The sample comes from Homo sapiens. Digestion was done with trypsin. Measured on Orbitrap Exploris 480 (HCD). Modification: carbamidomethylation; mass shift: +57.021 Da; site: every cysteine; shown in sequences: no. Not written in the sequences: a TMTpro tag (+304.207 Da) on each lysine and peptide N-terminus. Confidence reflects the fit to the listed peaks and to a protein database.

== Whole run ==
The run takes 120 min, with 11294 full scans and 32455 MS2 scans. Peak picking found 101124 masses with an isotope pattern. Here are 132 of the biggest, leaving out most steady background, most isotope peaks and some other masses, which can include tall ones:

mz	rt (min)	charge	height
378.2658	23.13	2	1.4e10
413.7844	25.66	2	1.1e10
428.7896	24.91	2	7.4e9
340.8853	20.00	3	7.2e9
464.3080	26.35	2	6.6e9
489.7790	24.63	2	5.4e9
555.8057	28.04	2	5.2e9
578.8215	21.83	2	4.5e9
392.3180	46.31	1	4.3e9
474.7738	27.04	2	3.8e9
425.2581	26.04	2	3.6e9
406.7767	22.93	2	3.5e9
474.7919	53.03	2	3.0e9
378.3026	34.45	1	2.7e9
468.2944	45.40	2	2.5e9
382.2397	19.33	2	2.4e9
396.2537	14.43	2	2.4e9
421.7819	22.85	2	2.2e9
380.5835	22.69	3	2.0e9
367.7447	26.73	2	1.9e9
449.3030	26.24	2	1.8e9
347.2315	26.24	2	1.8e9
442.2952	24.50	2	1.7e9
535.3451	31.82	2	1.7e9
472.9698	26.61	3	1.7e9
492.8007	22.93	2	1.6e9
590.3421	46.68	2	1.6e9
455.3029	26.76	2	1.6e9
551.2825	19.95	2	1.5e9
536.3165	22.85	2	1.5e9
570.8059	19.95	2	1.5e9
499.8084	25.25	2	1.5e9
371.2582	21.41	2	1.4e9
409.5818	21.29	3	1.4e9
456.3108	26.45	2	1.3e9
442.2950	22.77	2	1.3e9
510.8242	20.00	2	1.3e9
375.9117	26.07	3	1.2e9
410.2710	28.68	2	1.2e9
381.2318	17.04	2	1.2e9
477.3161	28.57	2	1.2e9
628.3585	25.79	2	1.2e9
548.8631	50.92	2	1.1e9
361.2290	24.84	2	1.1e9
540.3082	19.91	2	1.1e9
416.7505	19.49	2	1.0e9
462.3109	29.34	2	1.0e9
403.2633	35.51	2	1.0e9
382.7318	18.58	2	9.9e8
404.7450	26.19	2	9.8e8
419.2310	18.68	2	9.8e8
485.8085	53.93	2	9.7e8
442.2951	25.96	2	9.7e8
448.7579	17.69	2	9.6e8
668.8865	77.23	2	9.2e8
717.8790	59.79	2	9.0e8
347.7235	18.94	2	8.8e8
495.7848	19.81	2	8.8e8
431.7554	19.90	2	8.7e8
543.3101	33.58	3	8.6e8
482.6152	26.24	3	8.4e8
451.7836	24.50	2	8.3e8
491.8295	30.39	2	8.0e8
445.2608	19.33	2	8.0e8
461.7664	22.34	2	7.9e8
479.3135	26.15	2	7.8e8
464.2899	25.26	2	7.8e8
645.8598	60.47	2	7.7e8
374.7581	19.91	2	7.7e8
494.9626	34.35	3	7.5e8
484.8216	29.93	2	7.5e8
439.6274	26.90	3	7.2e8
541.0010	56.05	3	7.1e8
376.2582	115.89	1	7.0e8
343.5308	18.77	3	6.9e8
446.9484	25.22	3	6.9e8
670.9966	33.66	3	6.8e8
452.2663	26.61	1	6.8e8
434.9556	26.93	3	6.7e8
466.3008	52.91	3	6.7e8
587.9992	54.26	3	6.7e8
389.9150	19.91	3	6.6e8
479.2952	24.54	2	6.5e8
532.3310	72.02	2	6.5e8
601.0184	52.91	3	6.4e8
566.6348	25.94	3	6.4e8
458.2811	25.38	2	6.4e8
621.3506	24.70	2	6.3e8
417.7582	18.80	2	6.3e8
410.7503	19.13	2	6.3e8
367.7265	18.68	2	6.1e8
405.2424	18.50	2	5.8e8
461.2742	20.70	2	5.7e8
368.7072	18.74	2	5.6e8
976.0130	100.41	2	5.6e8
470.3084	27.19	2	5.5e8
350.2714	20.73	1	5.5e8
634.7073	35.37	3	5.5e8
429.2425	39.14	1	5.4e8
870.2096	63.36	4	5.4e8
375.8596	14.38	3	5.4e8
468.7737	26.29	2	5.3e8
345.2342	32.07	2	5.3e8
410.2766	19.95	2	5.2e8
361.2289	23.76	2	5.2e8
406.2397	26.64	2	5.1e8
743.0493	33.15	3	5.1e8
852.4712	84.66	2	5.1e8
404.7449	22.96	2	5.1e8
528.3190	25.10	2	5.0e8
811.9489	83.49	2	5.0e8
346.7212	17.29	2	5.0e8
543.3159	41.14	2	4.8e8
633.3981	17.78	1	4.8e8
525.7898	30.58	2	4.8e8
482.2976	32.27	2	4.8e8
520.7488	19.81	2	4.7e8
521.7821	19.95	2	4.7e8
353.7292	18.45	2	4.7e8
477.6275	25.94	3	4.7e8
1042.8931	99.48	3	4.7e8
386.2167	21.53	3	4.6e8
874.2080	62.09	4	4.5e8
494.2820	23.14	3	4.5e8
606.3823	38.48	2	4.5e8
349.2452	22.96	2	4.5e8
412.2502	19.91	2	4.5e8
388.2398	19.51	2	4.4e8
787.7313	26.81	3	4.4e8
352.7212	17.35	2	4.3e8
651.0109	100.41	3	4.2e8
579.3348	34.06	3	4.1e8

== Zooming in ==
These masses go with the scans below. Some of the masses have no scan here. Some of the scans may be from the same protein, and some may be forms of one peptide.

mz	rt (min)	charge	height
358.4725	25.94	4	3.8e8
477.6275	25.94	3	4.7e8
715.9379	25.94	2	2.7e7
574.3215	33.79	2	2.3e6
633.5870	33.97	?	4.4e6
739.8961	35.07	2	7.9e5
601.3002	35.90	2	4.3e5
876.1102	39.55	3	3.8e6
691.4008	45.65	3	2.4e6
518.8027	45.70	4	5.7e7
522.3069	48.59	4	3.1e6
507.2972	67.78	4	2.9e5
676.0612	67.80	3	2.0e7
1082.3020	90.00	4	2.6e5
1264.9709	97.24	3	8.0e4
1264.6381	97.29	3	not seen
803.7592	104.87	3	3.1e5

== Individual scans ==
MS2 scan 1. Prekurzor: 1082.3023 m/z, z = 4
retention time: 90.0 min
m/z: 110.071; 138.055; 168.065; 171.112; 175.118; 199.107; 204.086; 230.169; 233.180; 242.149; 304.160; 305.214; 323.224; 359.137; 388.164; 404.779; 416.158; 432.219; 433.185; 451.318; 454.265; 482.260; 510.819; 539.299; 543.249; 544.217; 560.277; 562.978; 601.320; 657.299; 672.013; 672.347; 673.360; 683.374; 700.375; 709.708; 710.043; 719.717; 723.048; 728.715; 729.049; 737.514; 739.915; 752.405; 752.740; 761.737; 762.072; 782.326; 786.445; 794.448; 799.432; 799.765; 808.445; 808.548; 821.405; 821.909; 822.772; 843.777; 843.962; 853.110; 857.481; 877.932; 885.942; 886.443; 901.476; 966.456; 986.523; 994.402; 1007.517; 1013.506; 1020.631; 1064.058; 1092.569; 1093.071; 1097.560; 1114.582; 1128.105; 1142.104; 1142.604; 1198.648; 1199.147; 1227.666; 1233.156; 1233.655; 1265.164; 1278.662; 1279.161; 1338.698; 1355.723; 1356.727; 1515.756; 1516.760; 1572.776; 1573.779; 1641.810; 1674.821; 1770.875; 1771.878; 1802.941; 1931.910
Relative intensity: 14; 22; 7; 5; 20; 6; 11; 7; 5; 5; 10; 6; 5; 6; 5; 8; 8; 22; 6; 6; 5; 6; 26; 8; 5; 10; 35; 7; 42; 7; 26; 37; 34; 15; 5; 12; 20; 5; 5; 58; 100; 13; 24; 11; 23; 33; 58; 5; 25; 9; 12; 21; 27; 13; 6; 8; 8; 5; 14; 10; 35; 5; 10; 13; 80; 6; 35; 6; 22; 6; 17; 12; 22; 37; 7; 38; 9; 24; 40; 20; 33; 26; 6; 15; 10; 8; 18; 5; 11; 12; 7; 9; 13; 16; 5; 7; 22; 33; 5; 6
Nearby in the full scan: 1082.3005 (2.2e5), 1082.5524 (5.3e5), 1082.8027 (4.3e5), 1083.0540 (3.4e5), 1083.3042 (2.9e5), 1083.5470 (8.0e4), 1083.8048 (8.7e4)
Putative peptide: KAPDAGGCLHADPDLGVLCPTGCQLQEALLQQER - confident
Assigned peaks: 110.071 = Imm-H, 171.112 = LG internal, 175.118 = y1+, 199.107 = PT internal, 242.149 = QL internal, 304.160 = y2+, 305.214 = tag ion, 359.137 = CPT internal, 388.164 = GGCL internal, 404.779 = b2++, 416.158 = CPTG internal, 432.219 = y3+, 482.260 = PDLGV internal, 510.819 = b4++, 539.299 = b10+++, 543.249 = y4-NH3+, 544.217 = PTGCQ internal, 560.277 = y4+, 562.978 = b11+++, 601.320 = b12+++, 657.299 = PTGCQL internal, 672.013 = b14+++, 672.347 = b14+++ M+1, 673.360 = y5+, 683.374 = b8++, 709.708 = b15+++, 710.043 = b15+++ M+1, 728.715 = b16+++, 729.049 = b16+++ M+1, 737.514 = b1+, 739.915 = b9++, 761.737 = b17+++, 762.072 = b17+++ M+1, 786.445 = y6+, 799.432 = b18+++, 799.765 = b18+++ M+1, 808.445 = b10++, 808.548 = b2+, 843.962 = b11++, 857.481 = y7+, 885.942 = y15++, 886.443 = y15++ M+1, 901.476 = b12++, 986.523 = y8+, 1007.517 = b14++, 1020.631 = b4+, 1064.058 = b15++, 1092.569 = b16++, 1093.071 = b16++ M+1, 1097.560 = y9-NH3+, 1114.582 = y9+, 1142.104 = b17++, 1142.604 = b17++ M+1, 1198.648 = b18++, 1199.147 = b18++ M+1, 1227.666 = y10+, 1278.662 = b19++, 1279.161 = b19++ M+1, 1338.698 = y11-NH3+, 1355.723 = y11+, 1356.727 = y11+ M+1, 1515.756 = y12+, 1516.760 = y12+ M+1, 1572.776 = y13+, 1573.779 = y13+ M+1, 1770.875 = y15+, 1771.878 = y15+ M+1

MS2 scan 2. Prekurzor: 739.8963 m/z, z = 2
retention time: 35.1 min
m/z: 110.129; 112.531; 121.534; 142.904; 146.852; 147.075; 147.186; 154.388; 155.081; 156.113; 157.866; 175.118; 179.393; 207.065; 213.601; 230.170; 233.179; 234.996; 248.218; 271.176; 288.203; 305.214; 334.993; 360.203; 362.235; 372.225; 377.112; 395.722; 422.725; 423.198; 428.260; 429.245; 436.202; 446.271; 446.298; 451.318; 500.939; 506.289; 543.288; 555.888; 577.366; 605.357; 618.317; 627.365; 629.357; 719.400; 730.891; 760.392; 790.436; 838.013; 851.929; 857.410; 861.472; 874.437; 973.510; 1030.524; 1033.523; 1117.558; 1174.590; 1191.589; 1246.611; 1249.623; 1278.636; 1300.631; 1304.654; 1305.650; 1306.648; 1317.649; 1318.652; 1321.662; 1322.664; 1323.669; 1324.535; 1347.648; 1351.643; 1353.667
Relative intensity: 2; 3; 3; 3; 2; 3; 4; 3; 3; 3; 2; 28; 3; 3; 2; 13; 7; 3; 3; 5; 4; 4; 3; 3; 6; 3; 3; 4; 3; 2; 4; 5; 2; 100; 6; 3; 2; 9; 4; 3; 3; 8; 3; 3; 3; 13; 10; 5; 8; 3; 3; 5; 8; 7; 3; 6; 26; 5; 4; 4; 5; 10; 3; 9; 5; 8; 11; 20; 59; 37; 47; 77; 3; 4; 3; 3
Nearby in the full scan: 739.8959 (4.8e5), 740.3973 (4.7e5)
Putative peptide: GSGVNAAGDGTIR - confident
Assigned peaks: 175.118 = y1+, 271.176 = y2-NH3+, 288.203 = y2+, 305.214 = tag ion, 362.235 = b1+, 372.225 = y3-NH3+, 428.260 = y4-H2O+, 429.245 = y4-NH3+, 446.271 = y4+, 506.289 = b3+, 543.288 = y5-H2O+, 577.366 = a4+, 605.357 = b4+, 618.317 = y6+, 719.400 = b5+, 730.891 = parent-H2O++, 760.392 = y8+, 790.436 = b6+, 857.410 = y9-NH3+, 861.472 = b7+, 874.437 = y9+, 973.510 = y10+, 1030.524 = y11+, 1033.523 = b9+, 1117.558 = y12+, 1191.589 = b11+

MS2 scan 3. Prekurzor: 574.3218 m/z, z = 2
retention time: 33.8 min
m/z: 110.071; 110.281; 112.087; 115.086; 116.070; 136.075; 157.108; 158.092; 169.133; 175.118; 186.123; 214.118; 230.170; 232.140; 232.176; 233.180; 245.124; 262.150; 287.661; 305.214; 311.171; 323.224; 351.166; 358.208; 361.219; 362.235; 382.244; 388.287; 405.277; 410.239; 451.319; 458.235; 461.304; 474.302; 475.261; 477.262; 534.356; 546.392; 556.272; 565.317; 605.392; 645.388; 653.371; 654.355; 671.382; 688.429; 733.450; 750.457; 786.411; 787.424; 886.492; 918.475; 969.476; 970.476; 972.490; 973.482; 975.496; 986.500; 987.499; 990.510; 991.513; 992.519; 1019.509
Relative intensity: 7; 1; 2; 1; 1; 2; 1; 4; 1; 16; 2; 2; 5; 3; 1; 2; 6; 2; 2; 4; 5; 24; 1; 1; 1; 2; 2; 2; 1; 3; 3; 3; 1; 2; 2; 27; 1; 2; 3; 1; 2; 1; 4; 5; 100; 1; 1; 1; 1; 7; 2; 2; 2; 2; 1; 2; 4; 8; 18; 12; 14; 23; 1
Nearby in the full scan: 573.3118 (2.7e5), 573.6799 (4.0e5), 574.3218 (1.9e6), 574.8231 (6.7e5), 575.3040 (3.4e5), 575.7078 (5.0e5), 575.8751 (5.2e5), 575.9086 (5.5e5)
Putative peptide: GDPVNVSR - confident
Assigned peaks: 112.087 = Imm-R-NH3, 157.108 = y1-H2O+, 158.092 = y1-NH3+, 175.118 = y1+, 186.123 = VN-CO internal, 214.118 = VN internal, 245.124 = y2-NH3+, 262.150 = y2+, 305.214 = tag ion, 311.171 = PVN internal, 361.219 = y3+, 362.235 = b1+, 410.239 = PVNV internal, 458.235 = y4-NH3+, 475.261 = y4+, 477.262 = b2+, 565.317 = parent-H2O++, 653.371 = y6-H2O+, 654.355 = y6-NH3+, 671.382 = y6+, 786.411 = y7+, 787.424 = b5+, 886.492 = b6+

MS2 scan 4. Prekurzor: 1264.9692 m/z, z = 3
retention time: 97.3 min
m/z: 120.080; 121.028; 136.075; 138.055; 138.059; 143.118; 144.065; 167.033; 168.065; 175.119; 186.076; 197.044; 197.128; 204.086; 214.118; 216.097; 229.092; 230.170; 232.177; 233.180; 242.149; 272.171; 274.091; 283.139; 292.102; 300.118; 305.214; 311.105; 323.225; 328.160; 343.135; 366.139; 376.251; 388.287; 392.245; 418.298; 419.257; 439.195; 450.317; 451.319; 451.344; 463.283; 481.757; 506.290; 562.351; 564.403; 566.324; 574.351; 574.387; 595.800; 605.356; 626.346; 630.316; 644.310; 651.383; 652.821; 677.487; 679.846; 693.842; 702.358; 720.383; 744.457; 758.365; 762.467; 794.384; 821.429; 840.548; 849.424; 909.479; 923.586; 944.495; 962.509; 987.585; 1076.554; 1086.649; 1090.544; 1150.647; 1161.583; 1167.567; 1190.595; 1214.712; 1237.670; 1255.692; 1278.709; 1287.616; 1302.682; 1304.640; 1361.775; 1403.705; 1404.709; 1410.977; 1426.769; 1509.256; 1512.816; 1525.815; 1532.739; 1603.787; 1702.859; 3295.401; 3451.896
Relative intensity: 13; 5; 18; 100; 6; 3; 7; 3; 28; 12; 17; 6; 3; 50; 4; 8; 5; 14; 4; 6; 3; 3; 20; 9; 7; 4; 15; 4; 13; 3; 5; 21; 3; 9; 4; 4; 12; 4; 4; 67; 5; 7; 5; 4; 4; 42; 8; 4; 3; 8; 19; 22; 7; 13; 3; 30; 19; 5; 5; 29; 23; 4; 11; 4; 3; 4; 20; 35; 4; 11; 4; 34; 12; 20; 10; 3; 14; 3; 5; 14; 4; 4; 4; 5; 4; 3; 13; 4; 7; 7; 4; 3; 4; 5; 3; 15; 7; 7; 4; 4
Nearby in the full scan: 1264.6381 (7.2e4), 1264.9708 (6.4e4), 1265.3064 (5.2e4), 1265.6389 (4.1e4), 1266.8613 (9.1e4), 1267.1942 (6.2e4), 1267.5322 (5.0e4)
Putative peptide: NSVDELNNNVEAVSQTSSSSFQYM(+15.99)YLLK isolated at M+1 - confident
Assigned peaks: 120.080 = Imm-F, 136.075 = Imm-Y, 305.214 = tag ion, 328.160 = NNV internal, 343.135 = NNN internal, 419.257 = b1+, 439.195 = FQY internal, 451.319 = y1+, 506.290 = b2+, 564.403 = y2+, 605.356 = b3+, 677.487 = y3+, 720.383 = b4+, 821.429 = a5+, 840.548 = y4+, 849.424 = b5+, 923.586 = y5-CH4SO+, 944.495 = b6-H2O+, 962.509 = b6+, 987.585 = y5+, 1076.554 = b7+, 1086.649 = y6-CH4SO+, 1150.647 = y6+, 1190.595 = b8+, 1214.712 = y7-CH4SO+, 1278.709 = y7+, 1287.616 = b9-NH3+, 1304.640 = b9+, 1361.775 = y8-CH4SO+, 1403.705 = b10+, 1404.709 = b10+ M+1, 1512.816 = y9+, 1532.739 = b11+, 1603.787 = b12+, 1702.859 = b13+

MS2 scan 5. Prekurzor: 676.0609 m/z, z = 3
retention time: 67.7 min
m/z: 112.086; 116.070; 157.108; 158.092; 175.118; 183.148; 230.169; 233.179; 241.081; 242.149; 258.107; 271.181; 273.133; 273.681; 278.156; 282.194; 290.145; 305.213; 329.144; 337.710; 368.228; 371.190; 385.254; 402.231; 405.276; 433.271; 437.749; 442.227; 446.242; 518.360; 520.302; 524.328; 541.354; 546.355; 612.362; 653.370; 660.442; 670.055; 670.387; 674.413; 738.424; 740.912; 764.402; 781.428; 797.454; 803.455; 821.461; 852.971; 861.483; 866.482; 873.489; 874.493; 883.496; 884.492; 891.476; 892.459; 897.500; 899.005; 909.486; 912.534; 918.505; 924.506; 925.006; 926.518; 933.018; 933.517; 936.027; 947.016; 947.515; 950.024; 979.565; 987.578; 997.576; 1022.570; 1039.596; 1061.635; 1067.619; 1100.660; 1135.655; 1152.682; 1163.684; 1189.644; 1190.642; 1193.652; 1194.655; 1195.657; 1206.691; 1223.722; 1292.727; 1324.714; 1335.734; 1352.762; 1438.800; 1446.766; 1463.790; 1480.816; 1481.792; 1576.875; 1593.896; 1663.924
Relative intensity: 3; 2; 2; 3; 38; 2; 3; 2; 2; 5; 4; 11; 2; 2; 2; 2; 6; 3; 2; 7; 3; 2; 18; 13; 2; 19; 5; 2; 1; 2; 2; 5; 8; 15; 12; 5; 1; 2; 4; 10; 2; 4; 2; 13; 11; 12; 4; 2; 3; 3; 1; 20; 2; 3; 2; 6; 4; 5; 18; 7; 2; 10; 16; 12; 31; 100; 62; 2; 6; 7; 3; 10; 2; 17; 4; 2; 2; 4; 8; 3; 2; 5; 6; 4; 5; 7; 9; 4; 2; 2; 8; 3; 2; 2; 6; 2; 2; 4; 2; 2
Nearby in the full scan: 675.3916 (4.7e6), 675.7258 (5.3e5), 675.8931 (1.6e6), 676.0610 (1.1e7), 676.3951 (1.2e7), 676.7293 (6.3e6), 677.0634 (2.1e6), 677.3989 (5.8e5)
Putative peptide: QLQEALLQQERPIR - confident
Assigned peaks: 112.086 = Imm-R-NH3, 157.108 = y1-H2O+, 158.092 = y1-NH3+, 175.118 = y1+, 242.149 = LQ internal, 258.107 = QE internal, 271.181 = y4++, 305.213 = tag ion, 329.144 = QEA internal, 368.228 = y3-NH3+, 371.190 = LQE internal, 385.254 = y3+, 405.276 = a1+, 433.271 = b1+, 442.227 = LQEA internal, 518.360 = a2+, 520.302 = y8++, 524.328 = y4-NH3+, 541.354 = y4+, 546.355 = b2+, 612.362 = y10++, 653.370 = y5-NH3+, 670.055 = parent-H2O+++, 674.413 = b3+, 740.912 = y12++, 781.428 = y6-NH3+, 797.454 = y13++, 803.455 = b4+, 821.461 = b11++, 861.483 = b12-NH3++, 874.493 = b5+, 909.486 = y7-NH3+, 926.518 = y7+, 987.578 = b6+, 1022.570 = y8-NH3+, 1039.596 = y8+, 1100.660 = b7+, 1135.655 = y9-NH3+, 1152.682 = y9+, 1206.691 = y10-NH3+, 1223.722 = y10+, 1335.734 = y11-NH3+, 1352.762 = y11+, 1463.790 = y12-NH3+, 1480.816 = y12+, 1576.875 = y13-NH3+, 1593.896 = y13+

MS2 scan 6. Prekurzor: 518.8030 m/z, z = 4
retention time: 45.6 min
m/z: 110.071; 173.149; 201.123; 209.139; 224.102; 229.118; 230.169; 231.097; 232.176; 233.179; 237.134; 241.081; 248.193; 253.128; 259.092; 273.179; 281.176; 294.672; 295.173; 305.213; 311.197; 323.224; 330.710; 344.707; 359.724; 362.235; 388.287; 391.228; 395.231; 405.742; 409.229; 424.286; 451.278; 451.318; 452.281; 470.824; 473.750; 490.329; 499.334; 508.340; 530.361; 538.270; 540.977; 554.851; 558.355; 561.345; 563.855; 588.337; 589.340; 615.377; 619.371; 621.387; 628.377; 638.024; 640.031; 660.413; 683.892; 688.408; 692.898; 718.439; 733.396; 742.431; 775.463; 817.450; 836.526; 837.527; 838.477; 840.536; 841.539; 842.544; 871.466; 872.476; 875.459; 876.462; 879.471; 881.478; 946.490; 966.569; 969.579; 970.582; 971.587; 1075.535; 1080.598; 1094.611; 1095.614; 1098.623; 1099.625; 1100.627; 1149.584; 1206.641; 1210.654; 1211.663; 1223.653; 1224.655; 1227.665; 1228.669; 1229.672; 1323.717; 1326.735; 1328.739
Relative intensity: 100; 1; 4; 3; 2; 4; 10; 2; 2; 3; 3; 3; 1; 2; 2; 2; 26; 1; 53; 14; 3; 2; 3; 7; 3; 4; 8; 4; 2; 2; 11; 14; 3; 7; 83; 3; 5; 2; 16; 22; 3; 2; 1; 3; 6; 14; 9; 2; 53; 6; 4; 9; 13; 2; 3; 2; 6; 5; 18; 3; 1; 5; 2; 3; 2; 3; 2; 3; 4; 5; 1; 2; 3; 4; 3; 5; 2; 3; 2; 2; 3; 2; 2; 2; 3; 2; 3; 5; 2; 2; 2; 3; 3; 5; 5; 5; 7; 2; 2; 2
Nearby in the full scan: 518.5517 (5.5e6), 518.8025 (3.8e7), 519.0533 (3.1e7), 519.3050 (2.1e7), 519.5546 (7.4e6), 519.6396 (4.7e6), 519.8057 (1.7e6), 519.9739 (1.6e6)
Putative peptide: FHVEEEGKGK - confident
Assigned peaks: 110.071 = Imm-H, 201.123 = VE-CO internal, 209.139 = HV-CO internal, 229.118 = VE internal, 231.097 = EE-CO internal, 237.134 = HV internal, 241.081 = EE-H2O internal, 259.092 = EE internal, 295.173 = b2++, 305.213 = tag ion, 344.707 = b3++, 409.229 = b4++, 424.286 = a1+, 451.318 = y1+, 452.281 = b1+, 470.824 = y3++, 473.750 = b5++, 490.329 = y2-H2O+, 499.334 = y4++, 508.340 = y2+, 538.270 = b6++, 540.977 = y9+++, 554.851 = y5-H2O++, 561.345 = a2+, 563.855 = y5++, 589.340 = b2+, 619.371 = y6-H2O++, 628.377 = y6++, 660.413 = a3+, 683.892 = y7-H2O++, 688.408 = b3+, 692.898 = y7++, 742.431 = y8++, 817.450 = b4+, 946.490 = b5+, 1075.535 = b6+

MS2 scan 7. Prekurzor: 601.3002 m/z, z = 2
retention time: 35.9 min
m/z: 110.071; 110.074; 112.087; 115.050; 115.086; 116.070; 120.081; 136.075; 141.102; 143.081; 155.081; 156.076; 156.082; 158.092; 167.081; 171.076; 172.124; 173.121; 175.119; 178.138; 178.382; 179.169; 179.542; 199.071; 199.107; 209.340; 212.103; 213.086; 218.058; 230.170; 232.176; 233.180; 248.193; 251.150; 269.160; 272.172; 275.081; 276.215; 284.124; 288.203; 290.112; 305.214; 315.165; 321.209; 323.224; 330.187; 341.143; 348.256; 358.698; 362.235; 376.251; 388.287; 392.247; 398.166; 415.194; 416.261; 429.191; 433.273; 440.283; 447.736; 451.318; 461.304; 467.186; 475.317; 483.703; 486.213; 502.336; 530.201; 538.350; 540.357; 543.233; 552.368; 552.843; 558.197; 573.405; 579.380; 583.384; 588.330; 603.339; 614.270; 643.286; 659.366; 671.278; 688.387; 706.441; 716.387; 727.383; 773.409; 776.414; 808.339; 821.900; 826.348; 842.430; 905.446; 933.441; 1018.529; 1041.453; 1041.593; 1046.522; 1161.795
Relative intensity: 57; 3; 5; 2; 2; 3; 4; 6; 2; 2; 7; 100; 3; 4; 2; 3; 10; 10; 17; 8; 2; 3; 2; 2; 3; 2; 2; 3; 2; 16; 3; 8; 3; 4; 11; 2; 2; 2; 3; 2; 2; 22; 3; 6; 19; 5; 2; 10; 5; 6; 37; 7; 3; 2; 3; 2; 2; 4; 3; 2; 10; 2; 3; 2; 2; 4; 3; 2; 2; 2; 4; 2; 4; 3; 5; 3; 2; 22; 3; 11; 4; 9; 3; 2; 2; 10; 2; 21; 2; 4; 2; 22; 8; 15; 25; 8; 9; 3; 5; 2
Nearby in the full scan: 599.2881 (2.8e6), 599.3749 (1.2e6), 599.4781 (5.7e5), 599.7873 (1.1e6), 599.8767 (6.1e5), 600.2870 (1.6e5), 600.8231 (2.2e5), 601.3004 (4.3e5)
Putative peptide: APDAGGCLH - confident
Assigned peaks: 110.071 = Imm-H, 115.050 = GG internal, 156.076 = y1+, 213.086 = PD internal, 218.058 = GC internal, 251.150 = y2-H2O+, 269.160 = y2+, 275.081 = GGC internal, 284.124 = PDA internal, 305.214 = tag ion, 341.143 = PDAG internal, 348.256 = a1+, 376.251 = b1+, 398.166 = PDAGG internal, 429.191 = y3+, 486.213 = y4+, 543.233 = y5+, 558.197 = PDAGGC internal, 588.330 = b3+, 614.270 = y6+, 659.366 = b4+, 716.387 = b5+, 773.409 = b6+, 808.339 = y8-H2O+, 826.348 = y8+, 905.446 = a7+, 933.441 = b7+, 1018.529 = a8+, 1046.522 = b8+

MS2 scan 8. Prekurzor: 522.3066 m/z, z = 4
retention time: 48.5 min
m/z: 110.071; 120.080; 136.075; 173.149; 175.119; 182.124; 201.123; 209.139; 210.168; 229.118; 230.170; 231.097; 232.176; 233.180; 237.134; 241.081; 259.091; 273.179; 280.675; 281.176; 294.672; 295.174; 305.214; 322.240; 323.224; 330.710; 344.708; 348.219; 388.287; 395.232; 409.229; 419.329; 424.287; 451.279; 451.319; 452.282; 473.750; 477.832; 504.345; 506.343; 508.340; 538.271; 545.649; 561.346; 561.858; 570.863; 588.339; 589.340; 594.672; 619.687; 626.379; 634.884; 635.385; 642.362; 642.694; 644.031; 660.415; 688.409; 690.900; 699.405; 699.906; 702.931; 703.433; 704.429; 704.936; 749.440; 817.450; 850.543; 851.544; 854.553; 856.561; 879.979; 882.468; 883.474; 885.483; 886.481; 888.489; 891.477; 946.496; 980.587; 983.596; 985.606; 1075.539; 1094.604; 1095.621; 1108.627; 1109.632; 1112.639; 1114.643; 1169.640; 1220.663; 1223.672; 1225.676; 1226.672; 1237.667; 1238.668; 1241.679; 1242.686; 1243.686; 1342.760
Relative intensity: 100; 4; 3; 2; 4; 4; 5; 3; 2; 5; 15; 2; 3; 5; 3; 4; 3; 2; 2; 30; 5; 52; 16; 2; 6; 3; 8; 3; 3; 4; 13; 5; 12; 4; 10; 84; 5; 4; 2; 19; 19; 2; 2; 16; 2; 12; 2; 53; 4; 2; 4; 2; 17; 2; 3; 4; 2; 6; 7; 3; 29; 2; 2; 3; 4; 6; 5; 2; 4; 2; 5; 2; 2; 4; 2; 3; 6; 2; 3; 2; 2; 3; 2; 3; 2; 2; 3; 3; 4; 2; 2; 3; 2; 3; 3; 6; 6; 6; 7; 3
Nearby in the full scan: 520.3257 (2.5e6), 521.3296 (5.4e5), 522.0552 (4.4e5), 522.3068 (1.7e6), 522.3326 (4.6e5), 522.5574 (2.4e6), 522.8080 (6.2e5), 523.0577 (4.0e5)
Putative peptide: unassigned

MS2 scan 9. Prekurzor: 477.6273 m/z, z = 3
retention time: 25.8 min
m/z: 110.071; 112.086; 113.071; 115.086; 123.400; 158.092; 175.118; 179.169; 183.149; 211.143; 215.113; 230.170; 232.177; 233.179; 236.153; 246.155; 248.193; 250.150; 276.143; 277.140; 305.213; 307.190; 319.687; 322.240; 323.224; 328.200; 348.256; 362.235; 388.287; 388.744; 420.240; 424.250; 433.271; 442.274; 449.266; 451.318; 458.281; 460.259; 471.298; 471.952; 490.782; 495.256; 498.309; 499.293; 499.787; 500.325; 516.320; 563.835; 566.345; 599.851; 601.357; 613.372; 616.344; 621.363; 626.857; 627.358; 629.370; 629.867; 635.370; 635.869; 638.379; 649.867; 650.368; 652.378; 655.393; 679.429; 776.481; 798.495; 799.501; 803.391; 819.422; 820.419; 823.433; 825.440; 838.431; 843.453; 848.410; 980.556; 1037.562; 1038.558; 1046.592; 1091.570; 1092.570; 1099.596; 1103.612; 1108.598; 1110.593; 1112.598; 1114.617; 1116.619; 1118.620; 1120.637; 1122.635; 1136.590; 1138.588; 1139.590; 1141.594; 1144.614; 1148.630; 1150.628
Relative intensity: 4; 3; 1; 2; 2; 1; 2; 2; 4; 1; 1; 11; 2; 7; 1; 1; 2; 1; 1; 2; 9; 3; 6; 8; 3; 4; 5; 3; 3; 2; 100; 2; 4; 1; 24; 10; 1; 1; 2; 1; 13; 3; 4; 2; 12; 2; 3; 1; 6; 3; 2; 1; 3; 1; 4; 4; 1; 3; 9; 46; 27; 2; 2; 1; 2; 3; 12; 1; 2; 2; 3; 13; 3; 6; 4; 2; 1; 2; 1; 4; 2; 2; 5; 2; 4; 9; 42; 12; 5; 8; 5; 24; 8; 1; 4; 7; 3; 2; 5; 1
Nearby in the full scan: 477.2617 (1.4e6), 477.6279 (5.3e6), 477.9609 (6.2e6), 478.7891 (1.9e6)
Putative peptide: GHRPLDK - confident
Assigned peaks: 110.071 = Imm-H, 112.086 = Imm-R-NH3, 250.150 = b2++, 305.213 = tag ion, 319.687 = b3-NH3++, 328.200 = b3++, 362.235 = b1+, 388.744 = y4++, 433.271 = b5++, 451.318 = y1+, 458.281 = y5-NH3++, 471.298 = a2+, 471.952 = parent-NH3+++, 490.782 = b6++, 499.293 = b2+, 566.345 = y2+, 655.393 = b3+, 679.429 = y3+, 776.481 = y4+, 980.556 = b6+

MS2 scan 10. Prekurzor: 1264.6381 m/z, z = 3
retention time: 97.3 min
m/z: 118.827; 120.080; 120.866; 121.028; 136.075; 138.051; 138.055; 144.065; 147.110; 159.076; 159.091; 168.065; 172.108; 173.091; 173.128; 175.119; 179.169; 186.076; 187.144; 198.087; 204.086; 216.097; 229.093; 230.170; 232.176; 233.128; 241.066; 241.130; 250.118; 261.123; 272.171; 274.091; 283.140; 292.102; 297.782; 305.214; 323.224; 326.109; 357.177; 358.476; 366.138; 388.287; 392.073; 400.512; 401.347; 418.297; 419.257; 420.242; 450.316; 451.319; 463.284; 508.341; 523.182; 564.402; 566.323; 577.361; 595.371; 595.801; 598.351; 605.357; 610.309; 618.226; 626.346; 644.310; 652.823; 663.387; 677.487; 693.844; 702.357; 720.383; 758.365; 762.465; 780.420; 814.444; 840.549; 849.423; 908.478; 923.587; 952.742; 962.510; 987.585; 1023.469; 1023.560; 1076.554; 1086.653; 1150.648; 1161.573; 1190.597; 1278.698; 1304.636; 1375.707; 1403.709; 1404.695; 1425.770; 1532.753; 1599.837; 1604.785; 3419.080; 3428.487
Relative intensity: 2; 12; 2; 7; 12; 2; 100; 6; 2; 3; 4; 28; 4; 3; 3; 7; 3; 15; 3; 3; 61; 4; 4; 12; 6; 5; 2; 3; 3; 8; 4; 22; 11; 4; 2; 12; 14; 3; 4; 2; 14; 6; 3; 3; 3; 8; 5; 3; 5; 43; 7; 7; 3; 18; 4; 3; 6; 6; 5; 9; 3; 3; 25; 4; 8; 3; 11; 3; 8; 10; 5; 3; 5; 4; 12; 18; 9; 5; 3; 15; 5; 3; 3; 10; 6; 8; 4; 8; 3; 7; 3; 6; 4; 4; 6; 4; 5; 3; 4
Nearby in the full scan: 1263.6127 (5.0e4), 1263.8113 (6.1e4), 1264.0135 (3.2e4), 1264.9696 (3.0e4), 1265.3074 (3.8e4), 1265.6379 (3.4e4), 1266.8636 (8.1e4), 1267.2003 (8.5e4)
Putative peptide: NSVDELNNNVEAVSQTSSSSFQYM(+15.99)YLLK - confident
Assigned peaks: 120.080 = Imm-F, 136.075 = Imm-Y, 305.214 = tag ion, 357.177 = ELN internal, 419.257 = b1+, 451.319 = y1+, 564.402 = y2+, 577.361 = a3+, 605.357 = b3+, 677.487 = y3+, 720.383 = b4+, 840.549 = y4+, 849.423 = b5+, 923.587 = y5-CH4SO+, 962.510 = b6+, 987.585 = y5+, 1076.554 = b7+, 1086.653 = y6-CH4SO+, 1150.648 = y6+, 1190.597 = b8+, 1278.698 = y7+, 1304.636 = b9+, 1375.707 = a10+, 1403.709 = b10+, 1425.770 = y8+, 1532.753 = b11+, 1599.837 = y10+

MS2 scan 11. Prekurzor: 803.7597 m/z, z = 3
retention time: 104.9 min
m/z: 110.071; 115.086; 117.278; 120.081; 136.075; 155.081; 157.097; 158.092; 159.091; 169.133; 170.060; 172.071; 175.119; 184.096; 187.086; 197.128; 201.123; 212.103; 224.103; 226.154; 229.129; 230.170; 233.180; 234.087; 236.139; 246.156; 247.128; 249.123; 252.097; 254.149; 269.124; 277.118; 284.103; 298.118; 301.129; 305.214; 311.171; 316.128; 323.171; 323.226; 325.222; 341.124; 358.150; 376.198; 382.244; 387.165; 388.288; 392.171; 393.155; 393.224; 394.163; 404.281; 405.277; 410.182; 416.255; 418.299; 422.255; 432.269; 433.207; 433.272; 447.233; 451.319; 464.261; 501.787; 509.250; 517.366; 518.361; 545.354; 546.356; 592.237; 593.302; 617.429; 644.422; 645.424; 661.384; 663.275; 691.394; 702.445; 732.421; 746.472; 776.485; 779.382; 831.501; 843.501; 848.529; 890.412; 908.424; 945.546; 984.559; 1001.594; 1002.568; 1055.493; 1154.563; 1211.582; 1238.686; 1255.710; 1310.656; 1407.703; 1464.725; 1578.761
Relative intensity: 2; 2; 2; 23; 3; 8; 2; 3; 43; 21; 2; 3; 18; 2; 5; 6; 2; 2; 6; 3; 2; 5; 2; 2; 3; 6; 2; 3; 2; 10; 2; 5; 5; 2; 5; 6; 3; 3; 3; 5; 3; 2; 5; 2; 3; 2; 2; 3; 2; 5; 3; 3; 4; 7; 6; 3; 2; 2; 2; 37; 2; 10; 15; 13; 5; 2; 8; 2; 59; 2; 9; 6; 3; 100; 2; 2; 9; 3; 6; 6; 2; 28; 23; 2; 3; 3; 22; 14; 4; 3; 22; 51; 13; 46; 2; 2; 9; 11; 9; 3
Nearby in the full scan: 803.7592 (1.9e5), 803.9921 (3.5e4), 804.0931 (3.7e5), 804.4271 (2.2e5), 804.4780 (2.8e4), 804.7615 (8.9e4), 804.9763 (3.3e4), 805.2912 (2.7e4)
Putative peptide: QIVWNGPVGVFEWEAFAR - confident
Assigned peaks: 120.081 = Imm-F, 155.081 = GP internal, 157.097 = VG internal, 158.092 = y1-NH3+, 159.091 = Imm-W, 169.133 = PV-CO internal, 172.071 = NG internal, 175.119 = y1+, 197.128 = PV internal, 229.129 = y2-NH3+, 246.156 = y2+, 249.123 = FE-CO internal, 254.149 = GPV internal, 269.124 = NGP internal, 277.118 = FE internal, 298.118 = EW-H2O internal, 301.129 = WN internal, 305.214 = tag ion, 311.171 = GPVG internal, 316.128 = EW internal, 358.150 = WNG internal, 376.198 = y3-NH3+, 387.165 = WEA internal, 393.224 = y3+, 405.277 = a1+, 433.207 = GVFE internal, 433.272 = b1+, 447.233 = y4-NH3+, 464.261 = y4+, 518.361 = a2+, 546.356 = b2+, 592.237 = FEWE internal, 593.302 = y5+, 617.429 = a3+, 645.424 = b3+, 779.382 = y6+, 831.501 = b4+, 890.412 = y7-H2O+, 908.424 = y7+, 945.546 = b5+, 984.559 = b6-H2O+, 1002.568 = b6+, 1055.493 = y8+, 1154.563 = y9+, 1211.582 = y10+, 1238.686 = b9-NH3+, 1255.710 = b9+, 1310.656 = y11+, 1407.703 = y12+, 1464.725 = y13+, 1578.761 = y14+

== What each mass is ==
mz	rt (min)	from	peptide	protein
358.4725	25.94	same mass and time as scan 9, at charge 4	GHRPLDK	FGB
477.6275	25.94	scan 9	GHRPLDK	FGB
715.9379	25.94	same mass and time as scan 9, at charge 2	GHRPLDK	FGB
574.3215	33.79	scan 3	GDPVNVSR	TGM1
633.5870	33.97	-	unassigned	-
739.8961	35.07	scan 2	GSGVNAAGDGTIR	TGM1
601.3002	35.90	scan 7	APDAGGCLH	FGB
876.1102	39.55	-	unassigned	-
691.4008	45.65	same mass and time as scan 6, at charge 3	FHVEEEGKGK	PGK1
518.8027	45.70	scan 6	FHVEEEGKGK	PGK1
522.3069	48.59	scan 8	unassigned	-
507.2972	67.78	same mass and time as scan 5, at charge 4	QLQEALLQQERPIR	FGB
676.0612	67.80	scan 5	QLQEALLQQERPIR	FGB
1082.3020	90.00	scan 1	KAPDAGGCLHADPDLGVLCPTGCQLQEALLQQER	FGB
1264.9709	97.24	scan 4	NSVDELNNNVEAVSQTSSSSFQYM(+15.99)YLLK isolated at M+1	FGB
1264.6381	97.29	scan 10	NSVDELNNNVEAVSQTSSSSFQYM(+15.99)YLLK	FGB
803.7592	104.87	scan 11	QIVWNGPVGVFEWEAFAR	PGK1

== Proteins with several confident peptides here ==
- Scans 1, 4, 5, 7, 9 and 10: 5 peptides of Fibrinogen beta chain (FGB, P02675). These scans cover residues 45-51 and 88-152 of its 491 residues.
- Scans 2 and 3: 2 peptides of Protein-glutamine gamma-glutamyltransferase K (TGM1, P22735). These scans cover residues 94-106 and 316-323 of its 817 residues.
- Scans 6 and 11: 2 peptides of Phosphoglycerate kinase 1 (PGK1, P00558). These scans cover residues 124-133 and 333-350 of its 417 residues.